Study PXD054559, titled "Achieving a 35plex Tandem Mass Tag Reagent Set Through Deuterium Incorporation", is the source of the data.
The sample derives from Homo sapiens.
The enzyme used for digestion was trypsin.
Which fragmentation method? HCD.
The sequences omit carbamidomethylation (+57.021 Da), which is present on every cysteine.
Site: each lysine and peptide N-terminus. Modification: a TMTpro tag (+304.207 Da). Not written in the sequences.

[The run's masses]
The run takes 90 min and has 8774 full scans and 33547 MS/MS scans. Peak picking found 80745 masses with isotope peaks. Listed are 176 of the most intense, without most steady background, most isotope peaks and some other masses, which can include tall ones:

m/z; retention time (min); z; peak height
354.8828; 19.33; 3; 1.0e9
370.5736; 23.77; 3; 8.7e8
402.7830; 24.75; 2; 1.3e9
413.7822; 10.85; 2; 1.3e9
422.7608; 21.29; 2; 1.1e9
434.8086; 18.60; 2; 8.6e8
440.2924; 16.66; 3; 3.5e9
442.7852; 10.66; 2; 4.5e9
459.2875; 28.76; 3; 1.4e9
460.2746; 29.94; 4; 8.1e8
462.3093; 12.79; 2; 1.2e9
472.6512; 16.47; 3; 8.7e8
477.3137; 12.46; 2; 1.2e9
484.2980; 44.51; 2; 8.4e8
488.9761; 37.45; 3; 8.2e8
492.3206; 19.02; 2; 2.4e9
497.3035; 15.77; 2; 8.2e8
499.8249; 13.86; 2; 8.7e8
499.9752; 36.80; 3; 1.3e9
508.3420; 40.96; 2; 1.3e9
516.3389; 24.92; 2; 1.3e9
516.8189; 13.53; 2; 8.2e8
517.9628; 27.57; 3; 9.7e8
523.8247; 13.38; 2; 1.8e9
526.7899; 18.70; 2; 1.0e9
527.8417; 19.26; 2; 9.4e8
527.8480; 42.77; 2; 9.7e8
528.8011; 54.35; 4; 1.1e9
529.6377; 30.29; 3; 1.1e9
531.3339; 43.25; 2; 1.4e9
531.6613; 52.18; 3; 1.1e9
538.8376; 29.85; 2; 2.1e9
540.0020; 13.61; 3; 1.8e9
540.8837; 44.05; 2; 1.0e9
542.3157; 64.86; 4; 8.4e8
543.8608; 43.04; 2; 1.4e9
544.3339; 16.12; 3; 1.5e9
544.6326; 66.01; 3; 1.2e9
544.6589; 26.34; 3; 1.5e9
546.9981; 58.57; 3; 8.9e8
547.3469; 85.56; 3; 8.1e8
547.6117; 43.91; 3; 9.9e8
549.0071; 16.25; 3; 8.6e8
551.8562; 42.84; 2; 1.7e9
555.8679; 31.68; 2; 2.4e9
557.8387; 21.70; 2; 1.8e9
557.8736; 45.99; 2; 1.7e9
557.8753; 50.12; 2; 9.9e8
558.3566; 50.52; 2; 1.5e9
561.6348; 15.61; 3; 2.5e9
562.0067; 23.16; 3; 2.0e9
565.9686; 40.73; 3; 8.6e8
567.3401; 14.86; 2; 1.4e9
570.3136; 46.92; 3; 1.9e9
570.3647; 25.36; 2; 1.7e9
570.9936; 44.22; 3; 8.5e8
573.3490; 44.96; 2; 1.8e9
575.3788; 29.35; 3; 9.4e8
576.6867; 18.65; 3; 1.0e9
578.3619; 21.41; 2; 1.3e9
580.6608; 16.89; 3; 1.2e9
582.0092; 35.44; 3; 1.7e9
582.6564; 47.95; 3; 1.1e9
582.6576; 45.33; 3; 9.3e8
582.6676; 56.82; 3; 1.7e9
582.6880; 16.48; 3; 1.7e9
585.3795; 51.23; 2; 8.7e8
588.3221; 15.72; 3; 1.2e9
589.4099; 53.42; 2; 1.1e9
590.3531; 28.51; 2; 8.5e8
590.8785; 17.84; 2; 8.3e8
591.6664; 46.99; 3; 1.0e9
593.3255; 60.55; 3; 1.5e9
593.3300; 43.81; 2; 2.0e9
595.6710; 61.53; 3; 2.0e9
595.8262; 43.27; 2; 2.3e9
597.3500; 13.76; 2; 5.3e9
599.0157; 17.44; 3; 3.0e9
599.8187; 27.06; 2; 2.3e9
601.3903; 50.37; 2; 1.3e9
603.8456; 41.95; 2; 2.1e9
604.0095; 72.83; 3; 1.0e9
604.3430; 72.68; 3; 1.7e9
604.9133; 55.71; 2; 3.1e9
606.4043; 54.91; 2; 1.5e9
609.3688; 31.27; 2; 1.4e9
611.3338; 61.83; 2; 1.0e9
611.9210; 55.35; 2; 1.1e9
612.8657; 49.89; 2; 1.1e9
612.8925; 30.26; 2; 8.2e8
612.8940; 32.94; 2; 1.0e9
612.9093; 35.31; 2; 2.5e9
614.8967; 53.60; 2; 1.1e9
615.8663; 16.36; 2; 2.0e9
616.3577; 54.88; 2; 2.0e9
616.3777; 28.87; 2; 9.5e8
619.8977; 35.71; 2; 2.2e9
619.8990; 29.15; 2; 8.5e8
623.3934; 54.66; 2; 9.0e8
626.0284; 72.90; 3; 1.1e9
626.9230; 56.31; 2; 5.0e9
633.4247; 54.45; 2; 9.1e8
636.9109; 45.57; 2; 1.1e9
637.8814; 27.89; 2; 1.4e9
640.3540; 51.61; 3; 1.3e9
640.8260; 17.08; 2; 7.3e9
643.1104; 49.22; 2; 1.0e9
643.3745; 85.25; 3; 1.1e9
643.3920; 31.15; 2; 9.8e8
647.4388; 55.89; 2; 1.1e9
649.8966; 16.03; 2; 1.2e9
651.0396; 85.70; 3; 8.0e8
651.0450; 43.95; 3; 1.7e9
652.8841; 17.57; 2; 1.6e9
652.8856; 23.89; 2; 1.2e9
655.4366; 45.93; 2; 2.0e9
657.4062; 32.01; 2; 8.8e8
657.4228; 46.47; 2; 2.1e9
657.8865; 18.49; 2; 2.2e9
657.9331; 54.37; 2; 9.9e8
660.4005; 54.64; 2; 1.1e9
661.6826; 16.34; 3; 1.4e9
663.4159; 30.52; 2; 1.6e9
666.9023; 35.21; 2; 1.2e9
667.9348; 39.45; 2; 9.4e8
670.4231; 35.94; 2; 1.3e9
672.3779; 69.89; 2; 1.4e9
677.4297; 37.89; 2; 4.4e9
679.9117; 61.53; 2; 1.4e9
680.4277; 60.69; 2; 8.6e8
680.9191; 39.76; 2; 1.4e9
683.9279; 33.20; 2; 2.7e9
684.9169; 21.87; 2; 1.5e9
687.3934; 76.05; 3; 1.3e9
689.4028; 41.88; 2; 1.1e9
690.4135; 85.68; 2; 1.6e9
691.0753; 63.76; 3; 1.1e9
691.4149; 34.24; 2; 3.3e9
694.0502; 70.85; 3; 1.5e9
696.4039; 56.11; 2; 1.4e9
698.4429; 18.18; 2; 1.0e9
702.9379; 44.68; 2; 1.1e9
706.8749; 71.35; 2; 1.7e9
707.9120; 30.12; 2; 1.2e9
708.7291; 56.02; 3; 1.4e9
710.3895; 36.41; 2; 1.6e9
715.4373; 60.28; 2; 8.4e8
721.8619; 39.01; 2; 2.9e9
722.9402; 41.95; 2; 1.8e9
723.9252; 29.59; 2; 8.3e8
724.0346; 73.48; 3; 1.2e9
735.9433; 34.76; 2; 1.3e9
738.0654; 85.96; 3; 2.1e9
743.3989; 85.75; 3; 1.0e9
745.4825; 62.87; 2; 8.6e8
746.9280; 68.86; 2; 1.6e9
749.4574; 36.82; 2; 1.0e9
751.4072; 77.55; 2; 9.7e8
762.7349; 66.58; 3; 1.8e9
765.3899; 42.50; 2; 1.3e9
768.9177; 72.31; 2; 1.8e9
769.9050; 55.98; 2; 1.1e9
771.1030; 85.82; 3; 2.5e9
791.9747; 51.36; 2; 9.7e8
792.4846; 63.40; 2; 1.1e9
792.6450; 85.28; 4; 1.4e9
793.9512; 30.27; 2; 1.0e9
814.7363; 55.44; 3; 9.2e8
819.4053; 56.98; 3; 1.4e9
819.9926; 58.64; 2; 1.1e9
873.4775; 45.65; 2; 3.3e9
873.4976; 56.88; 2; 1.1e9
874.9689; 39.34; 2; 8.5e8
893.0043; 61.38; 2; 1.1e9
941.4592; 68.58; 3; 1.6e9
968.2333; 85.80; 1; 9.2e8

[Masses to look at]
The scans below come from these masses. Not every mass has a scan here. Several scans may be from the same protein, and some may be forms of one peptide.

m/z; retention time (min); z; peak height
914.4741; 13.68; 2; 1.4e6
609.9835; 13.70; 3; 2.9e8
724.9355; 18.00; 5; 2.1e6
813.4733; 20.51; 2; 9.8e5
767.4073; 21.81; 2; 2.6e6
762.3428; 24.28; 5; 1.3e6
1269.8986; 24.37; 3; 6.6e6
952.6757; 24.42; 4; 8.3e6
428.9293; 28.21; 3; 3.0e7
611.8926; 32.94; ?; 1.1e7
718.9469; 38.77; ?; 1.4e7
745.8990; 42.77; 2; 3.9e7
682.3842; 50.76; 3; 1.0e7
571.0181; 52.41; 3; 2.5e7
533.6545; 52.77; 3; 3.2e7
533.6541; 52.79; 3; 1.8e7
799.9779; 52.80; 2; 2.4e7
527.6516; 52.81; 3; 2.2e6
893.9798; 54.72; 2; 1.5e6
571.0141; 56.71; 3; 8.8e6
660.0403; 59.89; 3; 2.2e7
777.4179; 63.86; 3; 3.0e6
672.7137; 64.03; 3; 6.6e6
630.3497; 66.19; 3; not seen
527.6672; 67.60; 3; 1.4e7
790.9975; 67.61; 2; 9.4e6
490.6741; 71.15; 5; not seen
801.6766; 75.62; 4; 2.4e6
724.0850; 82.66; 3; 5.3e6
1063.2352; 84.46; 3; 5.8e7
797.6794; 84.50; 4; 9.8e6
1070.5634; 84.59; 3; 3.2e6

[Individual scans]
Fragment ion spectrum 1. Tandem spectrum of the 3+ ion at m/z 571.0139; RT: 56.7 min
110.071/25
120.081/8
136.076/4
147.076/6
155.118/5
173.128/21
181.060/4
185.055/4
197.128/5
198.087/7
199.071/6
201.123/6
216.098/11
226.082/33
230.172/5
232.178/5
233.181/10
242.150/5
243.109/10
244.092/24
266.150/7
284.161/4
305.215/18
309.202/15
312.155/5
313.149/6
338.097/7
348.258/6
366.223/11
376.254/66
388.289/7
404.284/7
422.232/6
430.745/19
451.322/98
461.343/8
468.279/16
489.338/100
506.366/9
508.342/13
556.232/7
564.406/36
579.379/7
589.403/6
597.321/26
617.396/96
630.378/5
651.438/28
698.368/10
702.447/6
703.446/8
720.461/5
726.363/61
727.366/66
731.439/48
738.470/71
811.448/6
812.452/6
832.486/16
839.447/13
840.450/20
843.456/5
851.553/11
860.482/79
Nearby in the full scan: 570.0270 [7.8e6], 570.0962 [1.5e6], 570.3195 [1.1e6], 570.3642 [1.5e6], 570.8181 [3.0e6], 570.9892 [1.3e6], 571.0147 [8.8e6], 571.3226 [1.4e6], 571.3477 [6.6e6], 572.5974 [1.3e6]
Candidates, best first:
* AIQNEISSLK, high
From: Isoform 8 of Plectin (PLEC, Q15149-8)
Peak assignments: internal-IS-CO 173.128, internal-IS 201.123, internal-NE-CO 216.098, internal-NE-H2O 226.082, internal-IQ 242.150, internal-QN 243.109, internal-NE 244.092, intact tag 305.215, a1 348.258, b1 376.254, y1 451.322, a2 461.343, b2 489.338, y2 564.406, a3 589.403, b3 617.396, y3 651.438, a4 703.446, y4-H2O 720.461, b4 731.439, y4 738.470, a5 832.486, b5-NH3 843.456, y5 851.553, b5 860.482

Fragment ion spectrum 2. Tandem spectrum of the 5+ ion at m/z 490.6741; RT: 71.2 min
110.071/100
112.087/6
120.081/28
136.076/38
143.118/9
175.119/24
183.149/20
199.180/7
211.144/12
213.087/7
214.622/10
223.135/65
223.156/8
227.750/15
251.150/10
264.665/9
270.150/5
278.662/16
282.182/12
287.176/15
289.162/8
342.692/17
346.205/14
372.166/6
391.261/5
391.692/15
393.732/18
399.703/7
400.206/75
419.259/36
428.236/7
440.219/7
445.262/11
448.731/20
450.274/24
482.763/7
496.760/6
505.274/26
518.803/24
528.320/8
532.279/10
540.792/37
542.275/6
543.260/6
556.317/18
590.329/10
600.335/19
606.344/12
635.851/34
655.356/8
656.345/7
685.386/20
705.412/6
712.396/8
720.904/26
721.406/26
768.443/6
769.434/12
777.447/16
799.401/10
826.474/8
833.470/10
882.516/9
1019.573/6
Candidates, best first:
* NHQDPLAVAYHLIIDNRR, high
From: 5'-AMP-activated protein kinase catalytic subunit alpha-1 (PRKAA1, Q13131)
Peak assignments: immonium H 110.071, immonium R-NH3 112.087, immonium Y 136.076, y1 175.119, internal-PL-CO 183.149, internal-PL 211.144, internal-DP 213.087, y3-NH3++ 214.622, y3++ 223.135, internal-HL-CO 223.156, internal-HL 251.150, b2-NH3++ 270.150, b2++ 278.662, internal-PLA 282.182, b3++ 342.692, y8+++ 346.205, internal-AYH 372.166, a1 391.261, b4-NH3++ 391.692, y6++ 393.732, b4++ 400.206, b1 419.259, y3-NH3 428.236, b5-NH3++ 440.219, y3 445.262, b5++ 448.731, y7++ 450.274, b6-NH3++ 496.760, b6++ 505.274, y8++ 518.803, a2 528.320, b7-NH3++ 532.279, b7++ 540.792, y4-H2O 542.275, y4-NH3 543.260, b2 556.317, b8++ 590.329, y9++ 600.335, y10++ 635.851, y5-H2O 655.356, y5-NH3 656.345, y11++ 685.386, y12-NH3++ 712.396, y12++ 720.904, y12++ 13C 721.406, y6-H2O 768.443, y6-NH3 769.434, y13++ 777.447, b4 799.401, y7-NH3 882.516, y8-NH3 1019.573

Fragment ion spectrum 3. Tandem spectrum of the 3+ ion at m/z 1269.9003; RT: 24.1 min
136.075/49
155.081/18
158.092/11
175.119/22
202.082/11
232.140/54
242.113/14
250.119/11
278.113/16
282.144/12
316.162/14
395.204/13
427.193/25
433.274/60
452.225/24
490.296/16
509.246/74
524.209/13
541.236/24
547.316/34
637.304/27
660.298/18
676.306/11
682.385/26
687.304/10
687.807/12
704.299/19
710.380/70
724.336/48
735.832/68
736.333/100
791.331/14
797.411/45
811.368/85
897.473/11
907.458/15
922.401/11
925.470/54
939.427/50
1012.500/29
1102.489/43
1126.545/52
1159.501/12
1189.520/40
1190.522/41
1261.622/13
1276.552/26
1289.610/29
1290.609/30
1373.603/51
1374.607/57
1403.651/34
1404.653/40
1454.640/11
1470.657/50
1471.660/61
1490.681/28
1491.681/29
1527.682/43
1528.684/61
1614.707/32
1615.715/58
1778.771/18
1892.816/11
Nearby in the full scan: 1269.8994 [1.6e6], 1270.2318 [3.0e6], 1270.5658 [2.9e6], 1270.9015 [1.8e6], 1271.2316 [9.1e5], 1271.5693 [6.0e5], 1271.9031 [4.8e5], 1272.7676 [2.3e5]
Candidates, best first:
* QGGYSQSNYNSPGSGQNYSGPPSSYQSSQGGYGR, high
From: Interleukin enhancer-binding factor 3 (ILF3, Q12906)
Peak assignments: immonium Y 136.075, internal-PG 155.081, y1-NH3 158.092, y1 175.119, internal-SN 202.082, y2 232.140, internal-SPG 242.113, internal-NY-CO 250.119, internal-NY 278.113, internal-PPS 282.144, y3 395.204, internal-PGSGQ 427.193, b1 433.274, y4 452.225, b2 490.296, y5 509.246, internal-PGSGQN 541.236, b3 547.316, y6 637.304, internal-PPSSYQ 660.298, a4 682.385, y13++ 687.304, y13++ 13C 687.807, b4 710.380, y7 724.336, y14++ 735.832, y14++ 13C 736.333, b5 797.411, y8 811.368, a6 897.473, b6-H2O 907.458, y9-NH3 922.401, b6 925.470, y9 939.427, b7 1012.500, y10 1102.489, b8 1126.545, y23++ 1159.501, y11 1189.520, y11 13C 1190.522, y12 1276.552, b9 1289.610, b9 13C 1290.609, y13 1373.603, y13 13C 1374.607, b10 1403.651, b10 13C 1404.653, y14 1470.657, y14 13C 1471.660, b11 1490.681, b11 13C 1491.681, y15 1527.682, y15 13C 1528.684, y16 1614.707, y16 13C 1615.715

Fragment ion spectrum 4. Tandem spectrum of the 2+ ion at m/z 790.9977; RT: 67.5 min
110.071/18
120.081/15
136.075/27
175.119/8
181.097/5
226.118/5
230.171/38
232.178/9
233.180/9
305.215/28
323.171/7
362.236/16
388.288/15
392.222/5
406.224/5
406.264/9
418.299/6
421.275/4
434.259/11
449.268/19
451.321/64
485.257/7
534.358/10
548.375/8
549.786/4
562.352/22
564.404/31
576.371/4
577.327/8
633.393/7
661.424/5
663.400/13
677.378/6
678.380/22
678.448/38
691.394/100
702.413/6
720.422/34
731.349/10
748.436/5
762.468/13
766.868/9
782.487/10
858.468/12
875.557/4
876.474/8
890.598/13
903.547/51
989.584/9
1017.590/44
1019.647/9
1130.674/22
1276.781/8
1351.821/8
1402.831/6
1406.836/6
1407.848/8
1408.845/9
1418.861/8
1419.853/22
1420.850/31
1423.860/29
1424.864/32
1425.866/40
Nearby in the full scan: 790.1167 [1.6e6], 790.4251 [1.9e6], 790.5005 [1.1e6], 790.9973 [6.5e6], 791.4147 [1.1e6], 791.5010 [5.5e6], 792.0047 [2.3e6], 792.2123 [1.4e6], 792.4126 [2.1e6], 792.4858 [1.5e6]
Candidates, best first:
* GSLEVLNLK, high
From: Ribosome maturation protein SBDS (SBDS, Q9Y3A5)
Peak assignments: intact tag 305.215, b1 362.236, a2 421.275, b2 449.268, y1 451.321, a3 534.358, b3 562.352, y2 564.404, y3-NH3 661.424, a4 663.400, y3 678.448, b4 691.394, prec-NH3++ 782.487, a6 875.557, y5 890.598, b6 903.547, b7 1017.590, y6 1019.647, b8 1130.674

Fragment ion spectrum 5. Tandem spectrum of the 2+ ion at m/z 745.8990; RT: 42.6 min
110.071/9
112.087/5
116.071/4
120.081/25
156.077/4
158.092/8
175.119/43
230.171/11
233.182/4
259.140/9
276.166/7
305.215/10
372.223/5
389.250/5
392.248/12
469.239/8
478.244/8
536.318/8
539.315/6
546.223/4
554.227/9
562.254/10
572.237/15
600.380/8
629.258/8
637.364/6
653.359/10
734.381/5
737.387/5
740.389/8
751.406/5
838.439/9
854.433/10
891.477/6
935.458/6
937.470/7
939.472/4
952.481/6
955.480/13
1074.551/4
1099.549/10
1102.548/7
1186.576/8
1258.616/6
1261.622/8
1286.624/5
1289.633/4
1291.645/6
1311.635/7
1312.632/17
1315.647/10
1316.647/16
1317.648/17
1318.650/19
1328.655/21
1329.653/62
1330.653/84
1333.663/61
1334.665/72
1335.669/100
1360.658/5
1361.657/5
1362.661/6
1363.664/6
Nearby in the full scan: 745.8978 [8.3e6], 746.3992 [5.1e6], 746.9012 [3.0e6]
Candidates, best first:
* SFNSNTFLTR, high
From: Ran GTPase-activating protein 1 (RANGAP1, P46060)
Peak assignments: immonium R-NH3 112.087, immonium F 120.081, y1-NH3 158.092, y1 175.119, y2-NH3 259.140, y2 276.166, intact tag 305.215, y3-NH3 372.223, y3 389.250, b1 392.248, y4 536.318, b2 539.315, y5 637.364, b3 653.359, y6-NH3 734.381, prec-NH3++ 737.387, b4 740.389, y6 751.406, y7 838.439, b5 854.433, y8-NH3 935.458, b6-H2O 937.470, y8 952.481, b6 955.480, a7 1074.551, y9 1099.549, b7 1102.548

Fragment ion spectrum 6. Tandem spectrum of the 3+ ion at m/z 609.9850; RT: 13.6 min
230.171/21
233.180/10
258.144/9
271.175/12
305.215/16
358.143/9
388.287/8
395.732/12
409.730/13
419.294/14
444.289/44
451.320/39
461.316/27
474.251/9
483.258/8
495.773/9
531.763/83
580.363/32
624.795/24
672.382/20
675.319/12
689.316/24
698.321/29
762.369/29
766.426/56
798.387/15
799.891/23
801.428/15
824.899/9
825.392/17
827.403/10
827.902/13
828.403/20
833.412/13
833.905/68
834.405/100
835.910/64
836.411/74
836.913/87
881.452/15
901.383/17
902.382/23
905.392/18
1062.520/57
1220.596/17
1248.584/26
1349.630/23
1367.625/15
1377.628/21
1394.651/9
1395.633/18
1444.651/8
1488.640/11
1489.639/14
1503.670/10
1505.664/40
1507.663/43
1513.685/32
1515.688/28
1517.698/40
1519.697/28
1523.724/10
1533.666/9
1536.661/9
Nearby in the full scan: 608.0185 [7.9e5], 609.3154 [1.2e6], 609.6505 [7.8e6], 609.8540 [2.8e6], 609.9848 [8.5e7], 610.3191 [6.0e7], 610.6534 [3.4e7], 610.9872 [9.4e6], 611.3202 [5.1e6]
Candidates, best first:
* RPMEEDGEEK, high
From: Interleukin enhancer-binding factor 3 (ILF3, Q12906)
Peak assignments: b2-NH3++ 271.175, intact tag 305.215, internal-PME 358.143, b4++ 409.730, y1 451.320, b1 461.316, b5++ 474.251, b6++ 531.763, y2 580.363, b8++ 624.795, b3-NH3 672.382, y9-H2O++ 675.319, b9++ 689.316, y4 766.426, b4-NH3 801.428, y5 881.452, b6 1062.520, a8 1220.596, b8 1248.584, y9-H2O 1349.630, y9 1367.625, b9 1377.628

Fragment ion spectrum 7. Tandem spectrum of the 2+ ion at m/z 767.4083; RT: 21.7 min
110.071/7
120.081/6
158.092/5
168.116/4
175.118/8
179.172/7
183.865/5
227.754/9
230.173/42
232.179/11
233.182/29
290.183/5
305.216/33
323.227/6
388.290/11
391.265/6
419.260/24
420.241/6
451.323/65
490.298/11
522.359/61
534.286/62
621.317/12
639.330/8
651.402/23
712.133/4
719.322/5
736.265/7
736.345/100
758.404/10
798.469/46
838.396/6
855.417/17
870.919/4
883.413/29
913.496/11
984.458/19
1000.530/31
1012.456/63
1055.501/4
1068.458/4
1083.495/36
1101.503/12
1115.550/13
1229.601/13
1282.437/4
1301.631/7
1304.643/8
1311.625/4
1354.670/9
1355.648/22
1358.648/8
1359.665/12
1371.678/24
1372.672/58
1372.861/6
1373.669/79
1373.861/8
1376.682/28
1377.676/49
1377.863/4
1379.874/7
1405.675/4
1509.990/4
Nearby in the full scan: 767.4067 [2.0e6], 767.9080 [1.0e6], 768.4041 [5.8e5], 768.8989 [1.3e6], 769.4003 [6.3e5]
Candidates, best first:
* NDSDFEAK, high
From: Ubiquitin-associated protein 2 (UBAP2, Q5T6F2)
Peak assignments: immonium F 120.081, intact tag 305.216, a1 391.265, b1 419.260, y1 451.323, y2 522.359, b2 534.286, b3 621.317, y3 651.402, b4-NH3 719.322, b4 736.345, prec-H2O++ 758.404, y4 798.469, a5 855.417, b5 883.413, y5 913.496, a6 984.458, y6 1000.530, b6 1012.456, a7 1055.501, b7 1083.495, y7 1115.550

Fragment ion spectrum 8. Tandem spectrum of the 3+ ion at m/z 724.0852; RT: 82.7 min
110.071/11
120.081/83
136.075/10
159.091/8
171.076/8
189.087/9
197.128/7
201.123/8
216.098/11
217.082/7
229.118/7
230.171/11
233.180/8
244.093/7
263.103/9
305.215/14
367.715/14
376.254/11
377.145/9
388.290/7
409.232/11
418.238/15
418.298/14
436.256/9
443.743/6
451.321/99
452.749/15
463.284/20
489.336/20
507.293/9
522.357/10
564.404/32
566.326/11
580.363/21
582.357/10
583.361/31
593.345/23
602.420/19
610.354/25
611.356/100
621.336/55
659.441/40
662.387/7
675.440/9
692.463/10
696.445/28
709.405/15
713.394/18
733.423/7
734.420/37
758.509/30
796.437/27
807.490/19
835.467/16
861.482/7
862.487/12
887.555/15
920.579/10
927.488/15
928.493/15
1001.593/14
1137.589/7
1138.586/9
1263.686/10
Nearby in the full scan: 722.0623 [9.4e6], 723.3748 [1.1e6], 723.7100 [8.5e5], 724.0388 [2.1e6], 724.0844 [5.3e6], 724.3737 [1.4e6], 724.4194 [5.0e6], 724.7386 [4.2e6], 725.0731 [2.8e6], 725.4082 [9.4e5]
Candidates, best first:
* MANITSSQILDQLK, high
From: Ubiquitin-associated protein 2 (UBAP2, Q5T6F2)
Peak assignments: intact tag 305.215, b1 436.256, y1 451.321, b2 507.293, y2 564.404, a3 593.345, b3 621.336, y3-NH3 675.440, y3 692.463, b4 734.420, y4 807.490, b5 835.467, y5 920.579, b8 1137.589, b8 13C 1138.586

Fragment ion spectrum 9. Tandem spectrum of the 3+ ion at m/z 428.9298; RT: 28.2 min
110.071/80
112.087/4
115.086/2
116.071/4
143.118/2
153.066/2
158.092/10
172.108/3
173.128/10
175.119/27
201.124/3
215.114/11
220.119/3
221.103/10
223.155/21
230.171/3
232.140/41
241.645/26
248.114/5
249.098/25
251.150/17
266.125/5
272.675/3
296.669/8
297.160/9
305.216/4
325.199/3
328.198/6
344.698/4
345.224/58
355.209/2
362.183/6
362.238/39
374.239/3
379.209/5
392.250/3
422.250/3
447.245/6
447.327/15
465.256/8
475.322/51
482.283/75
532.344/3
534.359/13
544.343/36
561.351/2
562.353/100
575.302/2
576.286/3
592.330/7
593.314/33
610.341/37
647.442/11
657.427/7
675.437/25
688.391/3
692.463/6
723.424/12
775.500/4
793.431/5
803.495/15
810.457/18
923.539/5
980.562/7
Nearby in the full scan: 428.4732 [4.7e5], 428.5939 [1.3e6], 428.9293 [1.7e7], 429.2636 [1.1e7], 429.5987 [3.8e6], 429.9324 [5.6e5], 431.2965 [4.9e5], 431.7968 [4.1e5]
Candidates, best first:
* GLSLQHIGR, fairly high
Peak assignments: immonium H 110.071, immonium R-NH3 112.087, y1-NH3 158.092, internal-LS-CO 173.128, y1 175.119, internal-LS 201.124, y2-NH3 215.114, internal-HI-CO 223.155, y2 232.140, y4++ 241.645, internal-HI 251.150, internal-QH 266.125, y5-NH3++ 297.160, intact tag 305.216, y3-NH3 328.198, y3 345.224, b1 362.238, internal-LQH 379.209, a2 447.327, y4-NH3 465.256, b2 475.322, y4 482.283, a3 534.359, b3-H2O 544.343, b3 562.353, y5-NH3 593.314, y5 610.341, a4 647.442, b4-H2O 657.427, b4 675.437, y6 723.424, a5 775.500, y7-NH3 793.431, b5 803.495, y7 810.457, y8 923.539

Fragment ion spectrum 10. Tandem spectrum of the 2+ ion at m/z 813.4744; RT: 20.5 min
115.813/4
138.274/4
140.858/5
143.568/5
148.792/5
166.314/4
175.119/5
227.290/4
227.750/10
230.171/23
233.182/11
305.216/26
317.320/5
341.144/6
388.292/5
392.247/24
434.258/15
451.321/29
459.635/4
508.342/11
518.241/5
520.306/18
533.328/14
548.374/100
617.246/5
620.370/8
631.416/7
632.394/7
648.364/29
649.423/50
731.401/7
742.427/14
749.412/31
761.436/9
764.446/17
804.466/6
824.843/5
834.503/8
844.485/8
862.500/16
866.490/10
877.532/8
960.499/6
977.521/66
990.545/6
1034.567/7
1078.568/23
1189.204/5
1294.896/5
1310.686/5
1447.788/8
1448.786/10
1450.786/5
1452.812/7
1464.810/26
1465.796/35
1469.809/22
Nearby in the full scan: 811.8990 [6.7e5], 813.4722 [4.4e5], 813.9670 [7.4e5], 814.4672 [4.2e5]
Candidates, best first:
* SQQTLDTPK, high
From: Ubiquitin-associated protein 2 (UBAP2, Q5T6F2)
Peak assignments: intact tag 305.216, b1 392.247, y1 451.321, b2 520.306, y2 548.374, a3 620.370, y3-H2O 631.416, y3-NH3 632.394, b3 648.364, y3 649.423, b4-H2O 731.401, b4 749.412, y4 764.446, prec-H2O++ 804.466, a5 834.503, b5-H2O 844.485, b5 862.500, y5 877.532, b6-NH3 960.499, b6 977.521, b7 1078.568

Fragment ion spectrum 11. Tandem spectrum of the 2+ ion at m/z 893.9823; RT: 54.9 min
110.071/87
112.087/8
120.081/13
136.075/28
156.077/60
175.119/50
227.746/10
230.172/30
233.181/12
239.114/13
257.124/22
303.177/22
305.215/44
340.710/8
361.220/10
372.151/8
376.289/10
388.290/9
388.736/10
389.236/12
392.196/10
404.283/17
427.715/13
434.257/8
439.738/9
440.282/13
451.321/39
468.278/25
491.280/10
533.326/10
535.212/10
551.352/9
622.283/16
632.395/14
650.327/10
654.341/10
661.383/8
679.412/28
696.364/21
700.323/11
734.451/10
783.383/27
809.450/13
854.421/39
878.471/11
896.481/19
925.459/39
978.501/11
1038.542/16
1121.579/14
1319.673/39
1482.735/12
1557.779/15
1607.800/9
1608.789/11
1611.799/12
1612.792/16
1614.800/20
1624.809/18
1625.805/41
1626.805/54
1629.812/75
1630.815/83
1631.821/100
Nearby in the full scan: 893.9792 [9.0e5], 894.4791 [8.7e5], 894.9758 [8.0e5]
Candidates, best first:
* YGGNLSLQSAMSVR, fairly high
From: DDB1- and CUL4-associated factor 5 (DCAF5, Q96JK2)
Peak assignments: immonium R-NH3 112.087, immonium Y 136.075, y1 175.119, intact tag 305.215, y3 361.220, a1 440.282, b1 468.278, y6 650.327, b4 696.364, b5 809.450, b6-H2O 878.471, b6 896.481, y9 978.501, y13 1319.673

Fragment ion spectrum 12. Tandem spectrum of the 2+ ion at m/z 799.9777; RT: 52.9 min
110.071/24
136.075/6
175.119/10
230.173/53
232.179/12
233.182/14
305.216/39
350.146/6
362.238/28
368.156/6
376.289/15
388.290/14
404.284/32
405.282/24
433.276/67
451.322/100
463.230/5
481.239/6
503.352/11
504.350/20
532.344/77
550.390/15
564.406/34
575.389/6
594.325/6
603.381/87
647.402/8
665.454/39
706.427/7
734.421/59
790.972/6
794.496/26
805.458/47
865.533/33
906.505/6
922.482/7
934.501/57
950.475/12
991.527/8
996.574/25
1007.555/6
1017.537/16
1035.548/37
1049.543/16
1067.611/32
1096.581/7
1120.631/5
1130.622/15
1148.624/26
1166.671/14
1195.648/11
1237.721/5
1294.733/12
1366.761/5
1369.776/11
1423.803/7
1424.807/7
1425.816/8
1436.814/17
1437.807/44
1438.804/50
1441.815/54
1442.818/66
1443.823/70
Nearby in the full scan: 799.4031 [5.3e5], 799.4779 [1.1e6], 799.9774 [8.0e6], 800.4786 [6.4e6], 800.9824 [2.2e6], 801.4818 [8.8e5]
Candidates, best first:
* GAVAMAETLK, high
From: Ran GTPase-activating protein 1 (RANGAP1, P46060)
Peak assignments: intact tag 305.216, b1 362.238, a2 405.282, b2 433.276, y1 451.322, a3 504.350, b3 532.344, y2 564.406, a4 575.389, b4 603.381, y3 665.454, a5 706.427, b5 734.421, prec-H2O++ 790.972, y4 794.496, b6 805.458, y5 865.533, a7 906.505, b7 934.501, y6 996.574, a8 1007.555, b8-H2O 1017.537, b8 1035.548, y7 1067.611, a9 1120.631, b9-H2O 1130.622, b9 1148.624, y8 1166.671, y9 1237.721

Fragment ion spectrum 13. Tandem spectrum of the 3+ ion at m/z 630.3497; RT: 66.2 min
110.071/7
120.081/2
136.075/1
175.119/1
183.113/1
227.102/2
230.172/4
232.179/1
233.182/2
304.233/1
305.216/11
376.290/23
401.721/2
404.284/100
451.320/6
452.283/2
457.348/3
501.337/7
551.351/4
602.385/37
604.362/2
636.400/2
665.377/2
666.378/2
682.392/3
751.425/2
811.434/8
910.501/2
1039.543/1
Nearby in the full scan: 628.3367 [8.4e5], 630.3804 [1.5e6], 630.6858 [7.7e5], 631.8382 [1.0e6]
Candidates, best first:
* FVMEVEVDGQK, fairly high
From: Interleukin enhancer-binding factor 3 (ILF3, Q12906) (or a close relative)
Peak assignments: immonium F 120.081, intact tag 305.216, y1 451.320, b1 452.283, b2 551.351, y3 636.400, b3 682.392, y4 751.425, b4 811.434, b5 910.501, b6 1039.543

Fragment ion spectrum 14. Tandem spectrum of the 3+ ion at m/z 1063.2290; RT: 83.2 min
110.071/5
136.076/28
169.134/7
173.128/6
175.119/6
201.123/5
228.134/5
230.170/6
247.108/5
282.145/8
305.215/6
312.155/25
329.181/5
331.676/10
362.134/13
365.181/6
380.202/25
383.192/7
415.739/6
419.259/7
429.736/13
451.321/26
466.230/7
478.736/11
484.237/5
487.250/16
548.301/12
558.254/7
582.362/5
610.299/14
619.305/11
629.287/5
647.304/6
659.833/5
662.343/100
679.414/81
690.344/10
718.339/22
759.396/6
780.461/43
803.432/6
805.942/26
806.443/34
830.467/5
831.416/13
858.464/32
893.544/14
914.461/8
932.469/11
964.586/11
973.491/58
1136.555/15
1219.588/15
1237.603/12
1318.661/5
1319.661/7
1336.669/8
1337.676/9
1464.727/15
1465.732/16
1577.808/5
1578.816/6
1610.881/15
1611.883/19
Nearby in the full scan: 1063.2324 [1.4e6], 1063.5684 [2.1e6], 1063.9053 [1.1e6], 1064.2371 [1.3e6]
Candidates, best first:
* NENPVDYTVQIPPSTTYAITPMK, high
From: Interleukin enhancer-binding factor 3 (ILF3, Q12906)
Peak assignments: immonium Y 136.076, internal-TV-CO 173.128, internal-TV 201.123, internal-VQ 228.134, internal-PPS 282.145, intact tag 305.215, internal-PVD 312.155, internal-TVQ 329.181, internal-PPST 383.192, b1 419.259, y1 451.321, internal-PPSTT 484.237, b2 548.301, y2 582.362, internal-PPSTTY 647.304, b3 662.343, y3 679.414, b4 759.396, y4 780.461, y12++ 805.942, y12++ 13C 806.443, a5 830.467, b5 858.464, y5 893.544, y6 964.586, b6 973.491, b7 1136.555, b8-H2O 1219.588, b8 1237.603, b9-H2O 1318.661, b9-H2O 13C 1319.661, b9 1336.669, b9 13C 1337.676, b10 1464.727, b10 13C 1465.732, b11 1577.808, b11 13C 1578.816, y12 1610.881, y12 13C 1611.883

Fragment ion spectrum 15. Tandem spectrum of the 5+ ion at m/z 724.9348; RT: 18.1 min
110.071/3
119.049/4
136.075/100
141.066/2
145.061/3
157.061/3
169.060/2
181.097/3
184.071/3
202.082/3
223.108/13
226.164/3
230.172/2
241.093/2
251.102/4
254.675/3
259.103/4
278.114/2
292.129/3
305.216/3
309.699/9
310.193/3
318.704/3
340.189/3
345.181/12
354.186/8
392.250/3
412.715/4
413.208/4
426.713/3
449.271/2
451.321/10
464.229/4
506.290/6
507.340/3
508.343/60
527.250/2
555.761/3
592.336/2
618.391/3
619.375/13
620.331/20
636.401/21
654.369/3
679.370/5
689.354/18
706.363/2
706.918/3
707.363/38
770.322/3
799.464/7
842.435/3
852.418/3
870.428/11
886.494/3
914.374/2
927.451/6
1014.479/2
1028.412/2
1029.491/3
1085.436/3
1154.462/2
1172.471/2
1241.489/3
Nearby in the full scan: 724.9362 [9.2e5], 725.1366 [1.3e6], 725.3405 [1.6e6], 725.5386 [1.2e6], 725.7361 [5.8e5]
Candidates, best first:
* SGGNSYGSGGASYNPGSHGGYGGGSGGGSSYQGK, fairly high
From: Interleukin enhancer-binding factor 3 (ILF3, Q12906)
Peak assignments: immonium H 110.071, immonium Y 136.075, internal-GS 145.061, internal-NS-H2O 184.071, internal-NS 202.082, internal-SY-CO 223.108, y1++ 226.164, internal-GNS-H2O 241.093, internal-SY 251.102, y2++ 254.675, internal-GNS 259.103, internal-YN 278.114, internal-YQ 292.129, intact tag 305.216, y3-NH3++ 310.193, y3++ 318.704, b1 392.250, b2 449.271, y1 451.321, b3 506.290, y2 508.343, a4 592.336, y3-H2O 618.391, y3-NH3 619.375, b4 620.331, y3 636.401, a5 679.370, b5-H2O 689.354, b5 707.363, y4 799.464, a6 842.435, b6-H2O 852.418, b6 870.428, y5 886.494, b7 927.451, b8 1014.479, y20++ 1029.491

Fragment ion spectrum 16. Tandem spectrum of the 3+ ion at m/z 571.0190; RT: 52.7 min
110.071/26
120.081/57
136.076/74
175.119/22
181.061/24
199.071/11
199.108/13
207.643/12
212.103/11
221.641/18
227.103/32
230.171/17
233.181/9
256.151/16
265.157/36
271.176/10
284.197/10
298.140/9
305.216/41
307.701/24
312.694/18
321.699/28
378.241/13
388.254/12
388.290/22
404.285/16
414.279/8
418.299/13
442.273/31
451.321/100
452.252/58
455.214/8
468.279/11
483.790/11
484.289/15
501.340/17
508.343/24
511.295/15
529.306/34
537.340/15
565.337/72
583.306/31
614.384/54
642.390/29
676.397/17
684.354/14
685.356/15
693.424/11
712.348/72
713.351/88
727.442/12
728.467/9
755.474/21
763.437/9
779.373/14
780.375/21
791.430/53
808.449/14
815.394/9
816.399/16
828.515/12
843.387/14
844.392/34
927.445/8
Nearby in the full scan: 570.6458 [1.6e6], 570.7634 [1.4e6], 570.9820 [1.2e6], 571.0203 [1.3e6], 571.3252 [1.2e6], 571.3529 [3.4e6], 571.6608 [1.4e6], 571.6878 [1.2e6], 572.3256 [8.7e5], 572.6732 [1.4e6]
Candidates, best first:
* HSLLQTLYK, high
From: Ran GTPase-activating protein 1 (RANGAP1, P46060)
Peak assignments: immonium H 110.071, immonium Y 136.076, b1++ 221.641, b2-H2O++ 256.151, b2++ 265.157, intact tag 305.216, b3-H2O++ 312.694, b3++ 321.699, b4++ 378.241, a1 414.279, b1 442.273, y1 451.321, b6-H2O++ 483.790, b2-H2O 511.295, b2 529.306, prec-NH3+++ 565.337, y2 614.384, b3 642.390, b4 755.474, y4 828.515

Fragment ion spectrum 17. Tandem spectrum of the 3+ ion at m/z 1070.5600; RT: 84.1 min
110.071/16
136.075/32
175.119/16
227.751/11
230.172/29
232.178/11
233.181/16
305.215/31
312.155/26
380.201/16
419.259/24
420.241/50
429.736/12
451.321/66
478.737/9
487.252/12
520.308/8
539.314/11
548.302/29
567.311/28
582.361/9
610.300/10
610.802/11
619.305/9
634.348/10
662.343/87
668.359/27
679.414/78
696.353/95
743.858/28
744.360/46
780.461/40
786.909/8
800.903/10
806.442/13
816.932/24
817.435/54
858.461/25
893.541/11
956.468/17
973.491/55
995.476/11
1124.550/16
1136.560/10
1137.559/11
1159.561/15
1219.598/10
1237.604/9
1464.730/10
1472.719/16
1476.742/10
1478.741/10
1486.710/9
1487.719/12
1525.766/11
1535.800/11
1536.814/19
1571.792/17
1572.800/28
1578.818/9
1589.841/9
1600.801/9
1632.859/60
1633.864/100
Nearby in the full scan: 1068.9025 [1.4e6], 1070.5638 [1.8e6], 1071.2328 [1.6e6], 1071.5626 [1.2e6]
Candidates, best first: unidentified

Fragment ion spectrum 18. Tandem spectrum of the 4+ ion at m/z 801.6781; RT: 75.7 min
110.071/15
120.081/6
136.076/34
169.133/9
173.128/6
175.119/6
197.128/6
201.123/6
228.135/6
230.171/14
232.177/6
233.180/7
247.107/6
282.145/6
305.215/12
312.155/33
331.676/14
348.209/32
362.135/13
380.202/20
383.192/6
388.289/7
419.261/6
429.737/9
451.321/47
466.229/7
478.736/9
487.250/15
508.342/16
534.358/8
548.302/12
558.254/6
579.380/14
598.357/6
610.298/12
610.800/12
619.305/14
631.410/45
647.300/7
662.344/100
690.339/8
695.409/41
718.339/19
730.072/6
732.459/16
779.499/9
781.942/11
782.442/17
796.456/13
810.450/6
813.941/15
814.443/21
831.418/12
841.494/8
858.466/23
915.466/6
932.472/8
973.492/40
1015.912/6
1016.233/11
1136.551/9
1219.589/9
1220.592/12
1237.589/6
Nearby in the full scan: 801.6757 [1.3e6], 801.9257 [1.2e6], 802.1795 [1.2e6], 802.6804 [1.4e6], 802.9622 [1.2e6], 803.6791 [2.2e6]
Compared with scan 14, the neutral mass is about 16.02 Da heavier. Recurring here: that scan's b1, b2, b3, b5, b6, b7 and y1. Moved by the same mass, divided by the ion's charge: that scan's y12++ to 813.941.
Candidates, best first:
* NENPVDYTVQIPPSTTYAITPM[+15.9949]K, high
From: Interleukin enhancer-binding factor 3 (ILF3, Q12906)
Peak assignments: immonium Y 136.076, internal-PV-CO 169.133, internal-TV-CO 173.128, internal-PV 197.128, internal-TV 201.123, internal-VQ 228.135, internal-PPS 282.145, intact tag 305.215, internal-PVD 312.155, y3++ 348.209, internal-PPST 383.192, b1 419.261, y1 451.321, y2-CH4SO 534.358, b2 548.302, y2 598.357, y3-CH4SO 631.410, internal-PPSTTY 647.300, b3 662.344, y3 695.409, y4-CH4SO 732.459, y12-CH4SO++ 781.942, y12-CH4SO++ 13C 782.442, y4 796.456, y12++ 813.941, y12++ 13C 814.443, b5 858.466, b6 973.492, b7 1136.551, b8-H2O 1219.589, b8-H2O 13C 1220.592

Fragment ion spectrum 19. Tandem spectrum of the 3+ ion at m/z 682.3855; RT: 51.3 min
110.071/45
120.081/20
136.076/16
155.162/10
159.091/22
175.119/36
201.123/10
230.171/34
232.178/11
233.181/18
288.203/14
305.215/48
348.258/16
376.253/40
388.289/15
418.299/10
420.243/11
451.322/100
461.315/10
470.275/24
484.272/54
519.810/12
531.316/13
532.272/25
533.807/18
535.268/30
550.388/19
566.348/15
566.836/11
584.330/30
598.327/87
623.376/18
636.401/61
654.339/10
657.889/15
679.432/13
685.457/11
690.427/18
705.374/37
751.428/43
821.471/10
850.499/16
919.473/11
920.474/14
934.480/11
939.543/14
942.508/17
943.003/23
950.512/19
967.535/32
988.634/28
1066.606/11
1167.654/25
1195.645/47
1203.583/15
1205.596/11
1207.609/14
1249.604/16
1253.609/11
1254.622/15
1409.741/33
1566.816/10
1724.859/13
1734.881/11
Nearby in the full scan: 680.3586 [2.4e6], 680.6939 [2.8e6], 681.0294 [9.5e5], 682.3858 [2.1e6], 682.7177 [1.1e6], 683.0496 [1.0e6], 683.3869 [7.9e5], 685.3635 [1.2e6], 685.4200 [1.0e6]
Against scan 13, the neutral mass is about 156.11 Da heavier. The peaks in common include that scan's y1, y3 and y4. Shifted by that mass: that scan's b4 to 967.535 (b5 here), b5 to 1066.606 (b6 here), b6 to 1195.645 (b7 here).
Candidates, best first:
* RFVMEVEVDGQK, high
From: Interleukin enhancer-binding factor 3 (ILF3, Q12906) (or a close relative)
Peak assignments: immonium F 120.081, intact tag 305.215, y1 451.322, b1 461.315, b5++ 484.272, b6++ 533.807, b7++ 598.327, y3 636.401, b3-NH3 690.427, b9++ 705.374, y4 751.428, b4-NH3 821.471, y5 850.499, a5 939.543, b5-NH3 950.512, b5 967.535, b6 1066.606, a7 1167.654, b7 1195.645, b9 1409.741, y11-H2O 1566.816

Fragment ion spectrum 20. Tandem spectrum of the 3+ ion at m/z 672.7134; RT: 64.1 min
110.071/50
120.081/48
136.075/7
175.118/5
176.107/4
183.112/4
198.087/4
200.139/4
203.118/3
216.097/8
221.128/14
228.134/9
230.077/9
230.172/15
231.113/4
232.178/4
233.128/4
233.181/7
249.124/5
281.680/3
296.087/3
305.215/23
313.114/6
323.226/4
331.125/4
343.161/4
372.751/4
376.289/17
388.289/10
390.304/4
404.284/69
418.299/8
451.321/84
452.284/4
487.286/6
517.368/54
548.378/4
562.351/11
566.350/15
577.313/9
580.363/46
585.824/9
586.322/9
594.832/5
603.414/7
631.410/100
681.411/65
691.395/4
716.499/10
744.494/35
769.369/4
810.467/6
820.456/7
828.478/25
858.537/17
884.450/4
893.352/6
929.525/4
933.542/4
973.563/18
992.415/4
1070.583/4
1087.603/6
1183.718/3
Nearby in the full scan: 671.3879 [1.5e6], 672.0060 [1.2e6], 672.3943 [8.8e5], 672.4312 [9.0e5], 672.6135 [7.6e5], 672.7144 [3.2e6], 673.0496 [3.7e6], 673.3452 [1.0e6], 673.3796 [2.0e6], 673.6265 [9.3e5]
Candidates, best first:
* VINLNDNTFTEK, high
From: Ran GTPase-activating protein 1 (RANGAP1, P46060)
Peak assignments: immonium F 120.081, internal-NT-H2O 198.087, internal-IN-CO 200.139, internal-NT 216.097, internal-TF-CO 221.128, internal-IN 228.134, internal-ND 230.077, internal-TF-H2O 231.113, internal-TF 249.124, y2-H2O++ 281.680, intact tag 305.215, internal-DNT-H2O 313.114, internal-DNT 331.125, internal-LND 343.161, a1 376.289, b1 404.284, y1 451.321, b2 517.368, y2-H2O 562.351, y2 580.363, a3 603.414, b3 631.410, y3 681.411, a4 716.499, b4 744.494, y4-H2O 810.467, y4 828.478, b5 858.537, y5 929.525, b6 973.563, b7-NH3 1070.583, b7 1087.603

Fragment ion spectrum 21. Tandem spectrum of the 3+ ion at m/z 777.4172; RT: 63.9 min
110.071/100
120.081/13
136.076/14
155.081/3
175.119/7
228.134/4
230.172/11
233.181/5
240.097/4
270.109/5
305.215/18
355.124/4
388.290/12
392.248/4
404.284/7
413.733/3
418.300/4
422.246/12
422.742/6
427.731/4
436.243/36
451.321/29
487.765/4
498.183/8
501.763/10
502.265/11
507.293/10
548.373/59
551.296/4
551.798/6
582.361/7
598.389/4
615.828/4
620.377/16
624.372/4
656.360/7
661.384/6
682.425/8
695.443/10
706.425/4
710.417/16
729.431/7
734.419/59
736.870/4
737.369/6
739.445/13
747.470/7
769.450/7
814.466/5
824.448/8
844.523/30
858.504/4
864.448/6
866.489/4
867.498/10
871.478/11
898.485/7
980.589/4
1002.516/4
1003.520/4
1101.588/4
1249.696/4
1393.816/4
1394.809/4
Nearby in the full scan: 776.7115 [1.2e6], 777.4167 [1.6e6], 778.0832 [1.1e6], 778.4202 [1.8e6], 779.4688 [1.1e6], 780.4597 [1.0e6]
Candidates, best first:
* MALNHMVQQDYFPK, high
From: Ran GTPase-activating protein 1 (RANGAP1, P46060)
Peak assignments: immonium H 110.071, immonium F 120.081, immonium Y 136.076, internal-LN 228.134, intact tag 305.215, b5-NH3++ 427.731, b5++ 436.243, y1 451.321, b6++ 501.763, b6++ 13C 502.265, b2 507.293, y2 548.373, b7++ 551.296, b3 620.377, y3 695.443, a4 706.425, b4 734.419, b10++ 736.870, b10++ 13C 737.369, y4 858.504, b5 871.478, b6 1002.516, b6 13C 1003.520, b7 1101.588

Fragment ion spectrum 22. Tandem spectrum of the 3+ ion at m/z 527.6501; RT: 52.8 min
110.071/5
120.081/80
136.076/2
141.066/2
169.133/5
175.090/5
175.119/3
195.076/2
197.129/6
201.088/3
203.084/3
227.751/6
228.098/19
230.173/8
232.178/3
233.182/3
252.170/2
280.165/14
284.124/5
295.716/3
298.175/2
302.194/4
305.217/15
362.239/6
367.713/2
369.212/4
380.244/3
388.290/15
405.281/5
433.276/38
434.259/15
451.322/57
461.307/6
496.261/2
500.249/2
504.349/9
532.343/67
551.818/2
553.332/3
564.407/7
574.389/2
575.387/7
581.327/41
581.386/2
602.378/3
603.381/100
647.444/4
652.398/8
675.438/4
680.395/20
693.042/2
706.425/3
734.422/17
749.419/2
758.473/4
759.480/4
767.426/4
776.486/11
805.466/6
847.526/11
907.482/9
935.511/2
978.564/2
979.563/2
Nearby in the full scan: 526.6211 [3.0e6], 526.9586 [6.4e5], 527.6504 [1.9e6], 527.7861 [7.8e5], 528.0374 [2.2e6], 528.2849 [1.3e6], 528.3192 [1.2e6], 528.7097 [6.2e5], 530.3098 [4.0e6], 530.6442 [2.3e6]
Relative to scan 12, this peptide measures about 18.01 Da lighter. Shared peaks include scan 12's b1, b2, b3, b4, b5, b6, y1 and y2. Shifted by that mass: scan 12's y3 to 647.444, y4 to 776.486, y5 to 847.526, y6 to 978.564.
Candidates, best first:
* GAVAMAET[-18.0106]LK, fairly high
From: Ran GTPase-activating protein 1 (RANGAP1, P46060)
Peak assignments: internal-T[-18.0106]L-CO 169.133, internal-AM-CO 175.090, internal-T[-18.0106]L 197.129, internal-AE 201.088, internal-AM 203.084, internal-AET[-18.0106] 284.124, intact tag 305.217, b1 362.239, a2 405.281, b2 433.276, y1 451.322, a3 504.349, b3 532.343, y2 564.407, a4 575.387, b4 603.381, y3 647.444, a5 706.425, b5 734.422, y4-H2O 758.473, y4 776.486, b6 805.466, y5 847.526, y6 978.564, y6 13C 979.563

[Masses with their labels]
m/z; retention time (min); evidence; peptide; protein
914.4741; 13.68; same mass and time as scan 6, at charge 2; RPMEEDGEEK; ILF3
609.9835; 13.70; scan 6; RPMEEDGEEK; ILF3
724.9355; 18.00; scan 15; SGGNSYGSGGASYNPGSHGGYGGGSGGGSSYQGK; ILF3
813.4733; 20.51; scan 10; SQQTLDTPK; UBAP2
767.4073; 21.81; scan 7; NDSDFEAK; UBAP2
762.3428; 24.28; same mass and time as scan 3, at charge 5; QGGYSQSNYNSPGSGQNYSGPPSSYQSSQGGYGR; ILF3
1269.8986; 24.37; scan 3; QGGYSQSNYNSPGSGQNYSGPPSSYQSSQGGYGR; ILF3
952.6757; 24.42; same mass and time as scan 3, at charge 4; QGGYSQSNYNSPGSGQNYSGPPSSYQSSQGGYGR; ILF3
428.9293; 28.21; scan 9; GLSLQHIGR; -
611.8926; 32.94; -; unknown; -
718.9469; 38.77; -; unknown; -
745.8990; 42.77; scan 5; SFNSNTFLTR; RANGAP1
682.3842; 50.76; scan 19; RFVMEVEVDGQK; ILF3 (or a close relative)
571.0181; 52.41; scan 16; HSLLQTLYK; RANGAP1
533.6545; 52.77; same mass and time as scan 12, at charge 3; GAVAMAETLK; RANGAP1
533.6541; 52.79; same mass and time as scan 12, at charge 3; GAVAMAETLK; RANGAP1
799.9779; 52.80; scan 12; GAVAMAETLK; RANGAP1
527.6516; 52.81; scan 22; GAVAMAET[-18.0106]LK; RANGAP1
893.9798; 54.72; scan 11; YGGNLSLQSAMSVR; DCAF5
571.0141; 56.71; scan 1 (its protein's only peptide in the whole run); AIQNEISSLK; PLEC (rests on one peptide)
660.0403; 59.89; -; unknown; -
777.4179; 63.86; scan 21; MALNHMVQQDYFPK; RANGAP1
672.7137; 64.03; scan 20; VINLNDNTFTEK; RANGAP1
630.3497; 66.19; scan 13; FVMEVEVDGQK; ILF3 (or a close relative)
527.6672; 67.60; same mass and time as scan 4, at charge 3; GSLEVLNLK; SBDS
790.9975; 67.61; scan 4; GSLEVLNLK; SBDS
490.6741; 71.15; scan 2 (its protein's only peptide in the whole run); NHQDPLAVAYHLIIDNRR; PRKAA1 (rests on one peptide)
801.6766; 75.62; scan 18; NENPVDYTVQIPPSTTYAITPM[+15.9949]K; ILF3
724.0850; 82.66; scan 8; MANITSSQILDQLK; UBAP2
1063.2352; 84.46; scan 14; NENPVDYTVQIPPSTTYAITPMK; ILF3
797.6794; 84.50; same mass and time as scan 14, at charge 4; NENPVDYTVQIPPSTTYAITPMK; ILF3
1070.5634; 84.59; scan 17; unknown; -

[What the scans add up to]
- Scans 3, 6, 13, 14, 15, 18 and 19: 6 peptides of Interleukin enhancer-binding factor 3 (ILF3, Q12906). These scans cover residues 349-381, 554-565 and 816-883 of its 894 residues. 2 of the peptides could also come from a close relative.
- Scans 5, 12, 16, 20, 21 and 22: 5 peptides of Ran GTPase-activating protein 1 (RANGAP1, P46060). These scans cover residues 240-261, 506-515, 540-553 and 578-586 of its 587 residues.
- Scans 7, 8 and 10: 3 peptides of Ubiquitin-associated protein 2 (UBAP2, Q5T6F2). These scans cover residues 49-56, 368-381 and 651-659 of its 1119 residues.